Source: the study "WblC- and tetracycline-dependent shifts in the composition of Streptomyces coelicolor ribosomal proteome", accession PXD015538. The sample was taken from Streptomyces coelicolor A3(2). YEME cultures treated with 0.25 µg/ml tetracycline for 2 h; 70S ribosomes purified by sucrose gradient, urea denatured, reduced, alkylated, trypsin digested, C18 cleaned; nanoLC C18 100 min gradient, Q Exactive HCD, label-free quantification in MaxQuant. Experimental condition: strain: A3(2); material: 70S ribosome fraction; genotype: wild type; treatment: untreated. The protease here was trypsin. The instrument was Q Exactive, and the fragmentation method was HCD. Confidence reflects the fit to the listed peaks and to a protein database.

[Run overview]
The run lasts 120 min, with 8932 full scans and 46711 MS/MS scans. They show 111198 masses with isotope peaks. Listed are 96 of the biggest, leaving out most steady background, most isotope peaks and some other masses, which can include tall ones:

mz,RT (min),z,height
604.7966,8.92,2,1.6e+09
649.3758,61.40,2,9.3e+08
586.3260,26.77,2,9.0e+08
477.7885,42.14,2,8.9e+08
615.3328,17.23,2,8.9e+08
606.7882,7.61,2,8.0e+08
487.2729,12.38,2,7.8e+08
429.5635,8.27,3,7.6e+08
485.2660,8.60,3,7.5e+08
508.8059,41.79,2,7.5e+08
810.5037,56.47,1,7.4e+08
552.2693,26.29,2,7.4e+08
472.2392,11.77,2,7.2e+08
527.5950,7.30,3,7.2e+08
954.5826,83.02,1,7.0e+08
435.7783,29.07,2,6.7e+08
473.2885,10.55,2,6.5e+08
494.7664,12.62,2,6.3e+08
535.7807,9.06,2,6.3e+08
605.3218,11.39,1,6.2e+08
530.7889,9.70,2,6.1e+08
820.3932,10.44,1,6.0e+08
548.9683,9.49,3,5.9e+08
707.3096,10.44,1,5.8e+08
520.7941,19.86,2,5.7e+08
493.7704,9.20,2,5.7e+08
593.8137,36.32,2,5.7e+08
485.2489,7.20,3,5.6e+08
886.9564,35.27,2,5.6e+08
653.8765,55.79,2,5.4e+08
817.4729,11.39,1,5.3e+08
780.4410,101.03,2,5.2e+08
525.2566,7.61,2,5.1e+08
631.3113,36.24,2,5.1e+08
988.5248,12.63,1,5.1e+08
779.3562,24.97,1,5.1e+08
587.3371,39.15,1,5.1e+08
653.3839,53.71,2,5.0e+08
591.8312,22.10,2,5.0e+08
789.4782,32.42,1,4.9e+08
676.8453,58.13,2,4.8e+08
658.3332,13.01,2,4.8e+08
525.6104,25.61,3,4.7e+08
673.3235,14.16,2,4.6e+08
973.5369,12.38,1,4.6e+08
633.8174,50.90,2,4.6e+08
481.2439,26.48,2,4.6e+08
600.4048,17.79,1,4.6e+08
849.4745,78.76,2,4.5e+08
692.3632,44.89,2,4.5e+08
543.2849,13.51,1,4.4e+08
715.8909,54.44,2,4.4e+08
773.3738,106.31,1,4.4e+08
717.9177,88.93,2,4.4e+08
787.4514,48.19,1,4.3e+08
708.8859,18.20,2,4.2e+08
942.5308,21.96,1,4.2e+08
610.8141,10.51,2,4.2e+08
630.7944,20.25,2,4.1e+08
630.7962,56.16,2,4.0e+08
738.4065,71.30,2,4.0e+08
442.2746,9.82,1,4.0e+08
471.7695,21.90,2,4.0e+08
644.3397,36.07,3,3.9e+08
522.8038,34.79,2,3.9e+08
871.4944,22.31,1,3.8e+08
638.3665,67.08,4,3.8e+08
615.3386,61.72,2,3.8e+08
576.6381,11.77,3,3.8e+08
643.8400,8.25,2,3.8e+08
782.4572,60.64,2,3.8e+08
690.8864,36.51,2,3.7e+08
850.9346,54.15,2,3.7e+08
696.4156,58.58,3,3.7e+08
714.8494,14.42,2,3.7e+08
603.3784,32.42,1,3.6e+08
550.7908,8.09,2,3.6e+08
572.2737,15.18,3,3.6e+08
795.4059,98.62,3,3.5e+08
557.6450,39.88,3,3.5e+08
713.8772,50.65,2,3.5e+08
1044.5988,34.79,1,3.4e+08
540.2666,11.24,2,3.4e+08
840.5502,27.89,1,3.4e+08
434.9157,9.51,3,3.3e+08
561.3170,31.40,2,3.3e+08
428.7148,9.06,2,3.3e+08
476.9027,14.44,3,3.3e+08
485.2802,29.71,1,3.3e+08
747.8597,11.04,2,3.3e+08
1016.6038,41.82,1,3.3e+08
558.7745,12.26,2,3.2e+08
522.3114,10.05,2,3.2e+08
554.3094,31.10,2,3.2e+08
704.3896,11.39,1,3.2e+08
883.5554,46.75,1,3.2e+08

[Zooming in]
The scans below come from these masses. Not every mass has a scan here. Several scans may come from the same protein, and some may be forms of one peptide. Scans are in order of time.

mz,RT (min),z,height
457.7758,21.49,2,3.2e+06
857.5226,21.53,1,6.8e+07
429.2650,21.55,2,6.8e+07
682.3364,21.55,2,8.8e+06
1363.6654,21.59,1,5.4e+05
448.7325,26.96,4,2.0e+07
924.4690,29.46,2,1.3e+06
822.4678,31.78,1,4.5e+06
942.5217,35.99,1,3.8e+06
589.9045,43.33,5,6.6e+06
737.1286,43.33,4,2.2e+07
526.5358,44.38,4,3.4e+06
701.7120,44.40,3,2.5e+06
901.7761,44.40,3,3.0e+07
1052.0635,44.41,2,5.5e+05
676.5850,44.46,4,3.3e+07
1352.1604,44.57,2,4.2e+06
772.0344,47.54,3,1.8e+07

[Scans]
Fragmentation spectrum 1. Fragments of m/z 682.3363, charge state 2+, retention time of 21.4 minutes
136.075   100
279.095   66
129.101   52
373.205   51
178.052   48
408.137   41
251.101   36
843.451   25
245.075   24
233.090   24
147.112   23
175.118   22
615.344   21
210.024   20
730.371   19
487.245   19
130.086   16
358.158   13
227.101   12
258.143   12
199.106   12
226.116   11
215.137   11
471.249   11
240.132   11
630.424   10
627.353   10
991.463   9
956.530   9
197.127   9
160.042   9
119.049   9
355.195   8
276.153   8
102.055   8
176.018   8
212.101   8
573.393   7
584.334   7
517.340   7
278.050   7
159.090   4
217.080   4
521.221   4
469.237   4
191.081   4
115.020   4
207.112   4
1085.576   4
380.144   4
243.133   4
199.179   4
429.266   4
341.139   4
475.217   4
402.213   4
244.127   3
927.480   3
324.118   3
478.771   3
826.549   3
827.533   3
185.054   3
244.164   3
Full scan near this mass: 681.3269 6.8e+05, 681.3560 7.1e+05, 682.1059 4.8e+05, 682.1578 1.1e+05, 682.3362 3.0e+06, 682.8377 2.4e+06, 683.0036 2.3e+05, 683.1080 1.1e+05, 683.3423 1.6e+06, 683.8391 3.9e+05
Interpretation: YDELLDKNPEK [almost certain, 99%]
Source protein: Large ribosomal subunit protein uL13 (rplM, Q53874)
Peak annotations:
y1: 147.112
y2: 276.153
y3: 373.205
y4: 487.245
y5: 615.344
y6: 730.371
y7: 843.451
y8: 956.530
y8(2+): 478.771
y9: 1085.576
b2: 279.095
b3: 408.137
b4: 521.221
b8: 991.463
y1-H2O: 129.101
y1-NH3: 130.086
y2-H2O: 258.143
y3-H2O: 355.195
y4-H2O: 469.237
a2: 251.101
a3: 380.144
internal PE-CO: 199.106
internal NP: 212.101
internal EL-CO: 215.137
internal DE-CO: 217.080
internal PE: 227.101
internal EL: 243.133
internal DK: 244.127
internal DE: 245.075
internal DEL: 358.158
imm E: 102.055
imm Y: 136.075

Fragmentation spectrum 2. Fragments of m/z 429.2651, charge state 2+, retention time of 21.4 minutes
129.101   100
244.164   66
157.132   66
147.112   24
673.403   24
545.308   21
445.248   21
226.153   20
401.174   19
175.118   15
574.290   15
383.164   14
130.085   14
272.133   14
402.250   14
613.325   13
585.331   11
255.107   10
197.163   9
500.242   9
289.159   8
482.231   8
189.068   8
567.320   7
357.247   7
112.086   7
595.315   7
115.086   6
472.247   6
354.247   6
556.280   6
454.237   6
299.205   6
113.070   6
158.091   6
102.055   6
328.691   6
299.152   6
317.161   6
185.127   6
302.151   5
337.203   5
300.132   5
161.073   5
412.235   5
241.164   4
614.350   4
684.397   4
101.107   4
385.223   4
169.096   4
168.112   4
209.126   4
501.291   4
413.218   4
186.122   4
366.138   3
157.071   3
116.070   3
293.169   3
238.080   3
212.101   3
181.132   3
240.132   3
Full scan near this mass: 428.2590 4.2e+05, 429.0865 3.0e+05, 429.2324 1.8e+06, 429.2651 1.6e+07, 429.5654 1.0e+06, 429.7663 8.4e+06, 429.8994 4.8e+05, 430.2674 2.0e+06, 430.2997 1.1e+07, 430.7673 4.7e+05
Interpretation: AIKGMLPK [almost certain, 99%]
Source protein: Large ribosomal subunit protein uL13 (rplM, Q53874)
Peak annotations:
y1: 147.112
y2: 244.164
y3: 357.247
y5: 545.308
y6: 673.403
y6(2+): 337.203
b2: 185.127
y1-H2O: 129.101
y1-NH3: 130.085
y2-H2O: 226.153
y6-NH3(2+): 328.691
a2: 157.132
internal IKG: 299.205
internal GML: 302.151
internal KGM: 317.161
imm K: 101.107

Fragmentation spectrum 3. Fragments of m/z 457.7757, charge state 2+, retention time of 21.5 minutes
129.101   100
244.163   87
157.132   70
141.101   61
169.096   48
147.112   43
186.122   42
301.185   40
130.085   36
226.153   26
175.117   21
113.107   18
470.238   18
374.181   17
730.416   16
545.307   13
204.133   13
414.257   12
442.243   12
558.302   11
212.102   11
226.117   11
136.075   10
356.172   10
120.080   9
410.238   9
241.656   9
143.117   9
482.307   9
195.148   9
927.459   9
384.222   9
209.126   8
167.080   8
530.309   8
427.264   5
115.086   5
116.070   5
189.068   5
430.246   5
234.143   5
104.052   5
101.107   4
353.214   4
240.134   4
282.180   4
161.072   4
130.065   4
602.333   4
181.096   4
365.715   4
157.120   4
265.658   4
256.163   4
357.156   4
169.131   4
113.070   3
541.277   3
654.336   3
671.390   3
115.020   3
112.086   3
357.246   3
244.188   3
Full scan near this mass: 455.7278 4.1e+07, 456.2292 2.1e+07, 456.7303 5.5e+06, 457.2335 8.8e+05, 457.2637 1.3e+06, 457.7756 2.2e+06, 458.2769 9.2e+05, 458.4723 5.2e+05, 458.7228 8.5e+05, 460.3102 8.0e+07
Relative to scan 2, this peptide measures about 57.02 Da heavier. The peaks in common include scan 2's y1, y2, y3 and y5. Shifted by that mass, divided by the ion's charge: that scan's y6 to 730.416, y6(2+) to 365.715.
Interpretation: AIK(cam)GMLPK [more likely than not, 65%]; alternatively AIKGM(cam)LPK [less likely, 5%]
Same sequence; the site is what is uncertain.
Source protein: Large ribosomal subunit protein uL13 (rplM, Q53874), if the peptide is right
Peak annotations (first sequence):
y1: 147.112
y2: 244.163
y3: 357.246
y5: 545.307
y6: 730.416
y6(2+): 365.715
b4: 427.264
b5: 558.302
b6: 671.390
y1-H2O: 129.101
y1-NH3: 130.085
y2-H2O: 226.153
b3-NH3: 353.214
b4-NH3: 410.238
b5-NH3: 541.277
a2: 157.132
a5: 530.309
internal K(cam)GM: 374.181
imm K: 101.107
imm M: 104.052

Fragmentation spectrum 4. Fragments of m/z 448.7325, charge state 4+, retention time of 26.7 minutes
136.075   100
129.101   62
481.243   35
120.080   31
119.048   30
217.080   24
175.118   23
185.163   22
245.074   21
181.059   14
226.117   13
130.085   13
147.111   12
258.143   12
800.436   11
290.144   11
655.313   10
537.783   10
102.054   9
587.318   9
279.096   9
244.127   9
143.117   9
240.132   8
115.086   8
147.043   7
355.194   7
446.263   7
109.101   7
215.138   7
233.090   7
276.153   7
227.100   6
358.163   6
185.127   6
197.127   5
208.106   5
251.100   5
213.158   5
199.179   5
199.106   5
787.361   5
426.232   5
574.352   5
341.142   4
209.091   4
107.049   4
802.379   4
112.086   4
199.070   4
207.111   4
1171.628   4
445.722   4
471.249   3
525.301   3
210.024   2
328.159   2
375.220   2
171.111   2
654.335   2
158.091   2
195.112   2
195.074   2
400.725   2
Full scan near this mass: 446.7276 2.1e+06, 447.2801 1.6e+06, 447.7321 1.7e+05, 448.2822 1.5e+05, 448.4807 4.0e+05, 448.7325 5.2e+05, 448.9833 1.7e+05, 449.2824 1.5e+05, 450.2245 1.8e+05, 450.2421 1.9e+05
Interpretation: YDELLDKNPEKAVEK with an M+1 precursor [almost certain, 98%]
Source protein: Large ribosomal subunit protein uL13 (rplM, Q53874)
Peak annotations:
y1: 147.111
y2: 276.153
y3: 375.220
y4: 446.263
y5: 574.352
y7: 800.436
y7(2+): 400.725
b2: 279.096
y1-H2O: 129.101
y1-NH3: 130.085
y2-H2O: 258.143
a2: 251.100
internal NPE: 341.142
internal PEK: 355.194
internal PEKA: 426.232
internal LDKN: 471.249
internal PEKAV: 525.301
internal PEKAVE: 654.335
imm E: 102.054
imm Y: 136.075

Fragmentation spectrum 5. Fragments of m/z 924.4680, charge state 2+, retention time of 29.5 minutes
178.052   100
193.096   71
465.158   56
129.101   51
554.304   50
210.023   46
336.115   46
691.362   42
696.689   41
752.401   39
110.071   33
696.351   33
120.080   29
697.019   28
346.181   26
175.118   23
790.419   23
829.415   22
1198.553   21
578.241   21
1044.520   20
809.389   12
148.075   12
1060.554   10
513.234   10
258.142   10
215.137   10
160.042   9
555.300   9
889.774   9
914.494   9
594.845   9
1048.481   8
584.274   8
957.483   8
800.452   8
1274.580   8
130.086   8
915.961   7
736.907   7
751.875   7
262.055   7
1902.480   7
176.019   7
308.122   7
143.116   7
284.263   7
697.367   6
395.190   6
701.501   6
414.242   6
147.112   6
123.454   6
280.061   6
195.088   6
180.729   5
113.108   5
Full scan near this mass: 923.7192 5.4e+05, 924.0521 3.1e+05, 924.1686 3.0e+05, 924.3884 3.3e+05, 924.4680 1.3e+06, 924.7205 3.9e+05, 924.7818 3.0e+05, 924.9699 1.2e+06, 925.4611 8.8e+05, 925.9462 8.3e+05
Interpretation: (cam)-YDELLDKNPEKAVEK [about even, 60%]; alternatively YD(cam)ELLDKNPEKAVEK [less likely, 10%]
Same sequence; the site is what is uncertain.
Source protein: Large ribosomal subunit protein uL13 (rplM, Q53874), if the peptide is right
Peak annotations (first sequence):
y1: 147.112
y7: 800.452
y8: 914.494
b2: 336.115
b3: 465.158
b4: 578.241
b8: 1048.481
b10: 1274.580
y1-H2O: 129.101
y1-NH3: 130.086
y2-H2O: 258.142
a1: 193.096
a2: 308.122
prec-NH3(2+): 915.961

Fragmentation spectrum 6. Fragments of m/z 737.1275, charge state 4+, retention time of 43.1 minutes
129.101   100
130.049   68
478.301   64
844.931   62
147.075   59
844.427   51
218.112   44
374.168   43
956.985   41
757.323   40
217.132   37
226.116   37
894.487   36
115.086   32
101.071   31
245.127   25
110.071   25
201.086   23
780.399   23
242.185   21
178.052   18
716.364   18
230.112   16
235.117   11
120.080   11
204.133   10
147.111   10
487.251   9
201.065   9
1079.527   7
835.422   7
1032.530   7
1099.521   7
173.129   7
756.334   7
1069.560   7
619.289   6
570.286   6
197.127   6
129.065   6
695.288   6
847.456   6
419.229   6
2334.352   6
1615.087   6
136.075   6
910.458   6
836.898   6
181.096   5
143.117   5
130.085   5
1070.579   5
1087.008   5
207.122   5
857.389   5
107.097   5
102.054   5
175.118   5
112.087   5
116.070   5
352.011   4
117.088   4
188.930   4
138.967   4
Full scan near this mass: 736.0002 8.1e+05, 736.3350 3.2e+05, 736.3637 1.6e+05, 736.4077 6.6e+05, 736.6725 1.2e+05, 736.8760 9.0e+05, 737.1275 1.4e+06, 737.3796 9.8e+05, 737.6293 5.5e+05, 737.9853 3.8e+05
Interpretation: LKVYKGDQHPHGAQQPQPFEITQVAQ with an M+1 precursor [highly likely, 90%]
Source protein: Large ribosomal subunit protein uL13 (rplM, Q53874)
Peak annotations:
y1: 147.075
y2: 218.112
y9: 1032.530
b2: 242.185
b9: 1069.560
b13(2+): 716.364
b14(2+): 780.399
b15(2+): 844.427
b17(2+): 956.985
y1-H2O: 129.065
y1-NH3: 130.049
y2-NH3: 201.086
b15-H2O(2+): 835.422
internal PFE: 374.168
internal PFEI: 487.251
internal PHGAQQ: 619.289
imm Q: 101.071
imm E: 102.054
imm H: 110.071
imm F: 120.080
imm Y: 136.075
b15(2+) 13C: 844.931

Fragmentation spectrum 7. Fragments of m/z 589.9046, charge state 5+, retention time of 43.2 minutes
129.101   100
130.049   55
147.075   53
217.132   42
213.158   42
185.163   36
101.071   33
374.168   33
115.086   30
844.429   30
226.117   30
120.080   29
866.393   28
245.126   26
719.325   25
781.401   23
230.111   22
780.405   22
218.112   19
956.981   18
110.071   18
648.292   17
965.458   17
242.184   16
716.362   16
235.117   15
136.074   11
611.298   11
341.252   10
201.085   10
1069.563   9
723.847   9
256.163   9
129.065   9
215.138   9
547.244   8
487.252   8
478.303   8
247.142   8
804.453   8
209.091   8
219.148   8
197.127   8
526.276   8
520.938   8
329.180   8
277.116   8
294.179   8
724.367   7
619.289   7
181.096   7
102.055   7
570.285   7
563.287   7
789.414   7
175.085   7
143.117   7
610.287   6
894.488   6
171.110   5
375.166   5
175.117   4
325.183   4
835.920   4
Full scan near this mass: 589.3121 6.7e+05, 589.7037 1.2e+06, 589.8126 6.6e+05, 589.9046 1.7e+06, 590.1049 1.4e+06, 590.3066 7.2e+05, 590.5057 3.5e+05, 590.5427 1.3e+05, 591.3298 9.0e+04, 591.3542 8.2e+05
Interpretation: LKVYKGDQHPHGAQQPQPFEITQVAQ with an M+1 precursor [highly likely, 90%]
Source protein: Large ribosomal subunit protein uL13 (rplM, Q53874)
Peak annotations:
y1: 147.075
y2: 218.112
b2: 242.184
b3: 341.252
b7: 804.453
b9: 1069.563
b14(2+): 780.405
b15(2+): 844.429
b15(3+): 563.287
b17(2+): 956.981
y1-H2O: 129.065
y1-NH3: 130.049
y2-NH3: 201.085
b9-H2O(2+): 526.276
b15-NH3(2+): 835.920
internal TQV: 329.180
internal PFE: 374.168
internal PFEI: 487.252
internal PHGAQQ: 619.289
imm Q: 101.071
imm E: 102.055
imm H: 110.071
imm F: 120.080
imm Y: 136.074

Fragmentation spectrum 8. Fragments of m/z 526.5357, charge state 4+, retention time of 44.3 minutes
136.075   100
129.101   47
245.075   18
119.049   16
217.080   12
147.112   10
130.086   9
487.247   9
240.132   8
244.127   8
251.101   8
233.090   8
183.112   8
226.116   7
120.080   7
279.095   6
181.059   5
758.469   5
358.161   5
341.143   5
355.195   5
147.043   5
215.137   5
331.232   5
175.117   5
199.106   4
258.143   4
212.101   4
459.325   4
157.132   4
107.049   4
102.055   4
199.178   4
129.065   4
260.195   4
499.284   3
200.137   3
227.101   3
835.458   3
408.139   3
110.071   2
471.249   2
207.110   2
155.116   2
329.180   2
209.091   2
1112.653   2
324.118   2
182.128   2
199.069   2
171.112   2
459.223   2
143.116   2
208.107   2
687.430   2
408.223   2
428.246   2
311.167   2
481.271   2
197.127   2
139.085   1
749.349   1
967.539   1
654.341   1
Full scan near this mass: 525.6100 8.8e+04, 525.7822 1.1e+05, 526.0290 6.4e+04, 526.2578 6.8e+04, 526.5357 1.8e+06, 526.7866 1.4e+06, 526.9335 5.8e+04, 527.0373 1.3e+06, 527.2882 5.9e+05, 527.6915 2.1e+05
Relative to scan 1, the neutral mass is about 739.46 Da heavier. The peaks in common include scan 1's b2, b3 and y1. Moved by the same mass: that scan's y3 to 1112.653 (y10 here).
Interpretation: YDELLDKNPEKAVEKAIK [almost certain, 99%]
Source protein: Large ribosomal subunit protein uL13 (rplM, Q53874)
Peak annotations:
y1: 147.112
y2: 260.195
y3: 331.232
y4: 459.325
y6: 687.430
y7: 758.469
y10: 1112.653
b2: 279.095
b3: 408.139
y1-H2O: 129.101
y1-NH3: 130.086
a2: 251.101
internal EKA-H2O: 311.167
internal EKA: 329.180
internal NPE: 341.143
internal PEK: 355.195
internal EKAV: 428.246
internal LDKN: 471.249
internal PEKAVE: 654.341
imm E: 102.055
imm Y: 136.075

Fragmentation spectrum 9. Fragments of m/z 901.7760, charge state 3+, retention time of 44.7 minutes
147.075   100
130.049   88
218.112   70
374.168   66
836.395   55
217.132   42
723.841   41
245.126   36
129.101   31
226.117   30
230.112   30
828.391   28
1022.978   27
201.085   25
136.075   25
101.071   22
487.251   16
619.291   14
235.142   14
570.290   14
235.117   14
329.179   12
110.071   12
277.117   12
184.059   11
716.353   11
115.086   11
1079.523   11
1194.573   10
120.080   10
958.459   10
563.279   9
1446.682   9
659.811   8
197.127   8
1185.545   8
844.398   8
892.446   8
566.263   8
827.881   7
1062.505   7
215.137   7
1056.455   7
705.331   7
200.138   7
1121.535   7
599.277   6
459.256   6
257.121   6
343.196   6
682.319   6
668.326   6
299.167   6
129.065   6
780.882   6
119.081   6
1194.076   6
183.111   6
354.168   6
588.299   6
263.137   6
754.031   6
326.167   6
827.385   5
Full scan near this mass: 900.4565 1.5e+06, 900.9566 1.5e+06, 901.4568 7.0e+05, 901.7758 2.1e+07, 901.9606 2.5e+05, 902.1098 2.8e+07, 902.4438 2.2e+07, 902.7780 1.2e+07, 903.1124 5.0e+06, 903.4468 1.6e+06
Interpretation: VYKGDQHPHGAQQPQPFEITQVAQ [almost certain, 99%]
Source protein: Large ribosomal subunit protein uL13 (rplM, Q53874)
Peak annotations:
y1: 147.075
y2: 218.112
b2: 263.137
b5: 563.279
b7: 828.391
b9: 1062.505
b12(2+): 659.811
b13: 1446.682
b13(2+): 723.841
b15(2+): 836.395
b17(2+): 958.459
b18(2+): 1022.978
b19(2+): 1079.523
b21(2+): 1194.076
y1-H2O: 129.065
y1-NH3: 130.049
y2-NH3: 201.085
y3-H2O: 299.167
b2-H2O: 245.126
b15-H2O(2+): 827.385
b15-NH3(2+): 827.881
b20-NH3(2+): 1121.535
b21-NH3(2+): 1185.545
a2: 235.142
internal IT-H2O: 197.127
internal IT: 215.137
internal QP: 226.117
internal TQ: 230.112
internal HP: 235.117
internal QQ: 257.121
internal FE: 277.117
internal TQV: 329.179
internal ITQ: 343.196
internal PFE: 374.168
internal PFEI: 487.251
internal PFEIT: 588.299
internal PQPFE: 599.277
internal PHGAQQ: 619.291
internal PFEITQ: 716.353
imm Q: 101.071
imm H: 110.071
imm F: 120.080
imm Y: 136.075
b21(2+) 13C: 1194.573

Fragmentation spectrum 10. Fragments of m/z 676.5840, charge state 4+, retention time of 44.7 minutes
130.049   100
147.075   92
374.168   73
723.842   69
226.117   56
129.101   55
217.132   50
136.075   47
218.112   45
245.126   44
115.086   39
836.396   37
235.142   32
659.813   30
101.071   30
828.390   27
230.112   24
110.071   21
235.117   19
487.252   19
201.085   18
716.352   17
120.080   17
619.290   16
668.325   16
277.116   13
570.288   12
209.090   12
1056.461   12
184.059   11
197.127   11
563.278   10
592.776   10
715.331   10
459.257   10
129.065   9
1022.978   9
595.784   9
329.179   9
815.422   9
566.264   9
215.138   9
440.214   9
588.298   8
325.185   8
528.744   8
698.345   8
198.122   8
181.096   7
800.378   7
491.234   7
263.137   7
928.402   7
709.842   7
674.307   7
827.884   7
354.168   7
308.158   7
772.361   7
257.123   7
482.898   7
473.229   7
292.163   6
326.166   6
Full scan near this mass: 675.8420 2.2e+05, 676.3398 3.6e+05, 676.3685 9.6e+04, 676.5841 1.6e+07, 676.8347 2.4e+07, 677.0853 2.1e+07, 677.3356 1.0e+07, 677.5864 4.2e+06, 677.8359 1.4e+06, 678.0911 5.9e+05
Same neutral mass as scan 9, in a different charge state and at about the same time. Recurring here: that scan's b5, b7, b12(2+), b13(2+), b15(2+), b18(2+), y1 and y2.
Interpretation: VYKGDQHPHGAQQPQPFEITQVAQ [highly likely, 90%]
Source protein: Large ribosomal subunit protein uL13 (rplM, Q53874)
Peak annotations:
y1: 147.075
y2: 218.112
b2: 263.137
b5: 563.278
b7: 828.390
b11(2+): 595.784
b12(2+): 659.813
b12(3+): 440.214
b13(2+): 723.842
b13(3+): 482.898
b14(2+): 772.361
b15(2+): 836.396
b18(2+): 1022.978
y1-H2O: 129.065
y1-NH3: 130.049
y2-NH3: 201.085
b2-H2O: 245.126
b6-NH3: 674.307
b13-NH3(2+): 715.331
b15-NH3(2+): 827.884
a2: 235.142
internal IT-H2O: 197.127
internal QP-CO: 198.122
internal IT: 215.138
internal QP: 226.117
internal TQ: 230.112
internal HP: 235.117
internal QQ: 257.123
internal FE: 277.116
internal YK: 292.163
internal TQV: 329.179
internal PFE: 374.168
internal PFEI: 487.252
internal PHGAQ: 491.234
internal PFEIT: 588.298
internal PHGAQQ: 619.290
internal PFEITQ: 716.352
imm Q: 101.071
imm H: 110.071
imm F: 120.080
imm Y: 136.075

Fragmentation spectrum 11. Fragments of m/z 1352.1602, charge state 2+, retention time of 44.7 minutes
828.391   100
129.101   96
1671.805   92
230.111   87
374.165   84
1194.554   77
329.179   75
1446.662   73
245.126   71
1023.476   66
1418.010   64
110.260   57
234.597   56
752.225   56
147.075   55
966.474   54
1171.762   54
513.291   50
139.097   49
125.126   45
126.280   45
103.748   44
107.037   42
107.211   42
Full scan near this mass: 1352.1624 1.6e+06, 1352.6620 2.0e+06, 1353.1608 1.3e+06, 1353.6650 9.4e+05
The same neutral mass as scan 9, at another charge and at about the same time. Recurring here: that scan's b7, b13 and y1.
Interpretation: VYKGDQHPHGAQQPQPFEITQVAQ [about even, 60%]
Source protein: Large ribosomal subunit protein uL13 (rplM, Q53874), if the peptide is right
Peak annotations:
y1: 147.075
b7: 828.391
b13: 1446.662
b15: 1671.805
b2-H2O: 245.126
internal TQV: 329.179

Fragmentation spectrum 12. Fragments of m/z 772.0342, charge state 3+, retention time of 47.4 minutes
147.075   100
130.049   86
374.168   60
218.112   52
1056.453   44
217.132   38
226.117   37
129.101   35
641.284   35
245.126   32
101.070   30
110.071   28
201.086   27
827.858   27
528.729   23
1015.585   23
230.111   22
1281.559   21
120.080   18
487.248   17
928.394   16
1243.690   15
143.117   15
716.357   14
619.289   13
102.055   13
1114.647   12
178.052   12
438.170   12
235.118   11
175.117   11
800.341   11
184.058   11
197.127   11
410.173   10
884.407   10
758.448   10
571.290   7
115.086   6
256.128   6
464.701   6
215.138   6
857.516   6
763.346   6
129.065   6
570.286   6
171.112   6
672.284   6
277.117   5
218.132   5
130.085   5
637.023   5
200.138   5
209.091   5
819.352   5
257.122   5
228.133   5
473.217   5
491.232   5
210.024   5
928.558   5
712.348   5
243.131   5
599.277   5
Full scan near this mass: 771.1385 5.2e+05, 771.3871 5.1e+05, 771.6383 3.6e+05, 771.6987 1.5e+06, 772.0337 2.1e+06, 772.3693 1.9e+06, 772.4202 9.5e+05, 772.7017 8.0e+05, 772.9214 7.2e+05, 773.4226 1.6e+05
Interpretation: GDQHPHGAQQPQPFEITQVAQ with an M+1 precursor [almost certain, 98%]
Source protein: Large ribosomal subunit protein uL13 (rplM, Q53874)
Peak annotations:
y1: 147.075
y2: 218.112
b4: 438.170
b6: 672.284
b8: 800.341
b9: 928.394
b9(2+): 464.701
b10: 1056.453
b10(2+): 528.729
b12: 1281.559
b12(2+): 641.284
b14(2+): 763.346
b15(2+): 827.858
b16(2+): 884.407
y1-H2O: 129.065
y1-NH3: 130.049
y2-NH3: 201.086
b15-NH3(2+): 819.352
a4: 410.173
internal VA-CO: 143.117
internal VA: 171.112
internal IT-H2O: 197.127
internal QV-CO: 200.138
internal IT: 215.138
internal PF-CO: 217.132
internal QP: 226.117
internal QV: 228.133
internal TQ: 230.111
internal HP: 235.118
internal EI: 243.131
internal PF: 245.126
internal QQ: 257.122
internal FE: 277.117
internal PFE: 374.168
internal PFEI: 487.248
internal PHGAQ: 491.232
internal PQPFE: 599.277
internal PHGAQQ: 619.289
internal PFEITQ: 716.357
imm Q: 101.070
imm E: 102.055
imm H: 110.071
imm F: 120.080

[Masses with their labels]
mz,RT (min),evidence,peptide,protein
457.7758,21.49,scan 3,AIK(cam)GMLPK (uncertain),"rplM, if the peptide is right"
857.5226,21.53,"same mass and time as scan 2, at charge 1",AIKGMLPK,rplM
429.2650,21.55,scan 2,AIKGMLPK,rplM
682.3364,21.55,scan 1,YDELLDKNPEK,rplM
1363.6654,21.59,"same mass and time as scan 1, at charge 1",YDELLDKNPEK,rplM
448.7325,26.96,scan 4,YDELLDKNPEKAVEK with an M+1 precursor,rplM
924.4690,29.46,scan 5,(cam)-YDELLDKNPEKAVEK (uncertain),"rplM, if the peptide is right"
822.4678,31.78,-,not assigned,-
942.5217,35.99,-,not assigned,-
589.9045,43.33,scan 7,LKVYKGDQHPHGAQQPQPFEITQVAQ with an M+1 precursor,rplM
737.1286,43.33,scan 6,LKVYKGDQHPHGAQQPQPFEITQVAQ with an M+1 precursor,rplM
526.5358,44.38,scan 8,YDELLDKNPEKAVEKAIK,rplM
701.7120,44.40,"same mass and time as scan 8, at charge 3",YDELLDKNPEKAVEKAIK,rplM
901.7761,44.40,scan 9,VYKGDQHPHGAQQPQPFEITQVAQ,rplM
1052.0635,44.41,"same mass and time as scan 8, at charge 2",YDELLDKNPEKAVEKAIK,rplM
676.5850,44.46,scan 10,VYKGDQHPHGAQQPQPFEITQVAQ,rplM
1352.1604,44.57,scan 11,VYKGDQHPHGAQQPQPFEITQVAQ (uncertain),"rplM, if the peptide is right"
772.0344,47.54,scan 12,GDQHPHGAQQPQPFEITQVAQ with an M+1 precursor,rplM

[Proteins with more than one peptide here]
- Scans 1, 2, 4, 6, 7, 8, 9, 10 and 12: 7 peptides of Large ribosomal subunit protein uL13 (rplM, Q53874). These scans cover residues 89-111 and 122-147 of its 147 residues. Scans 3, 5 and 11 may belong here too.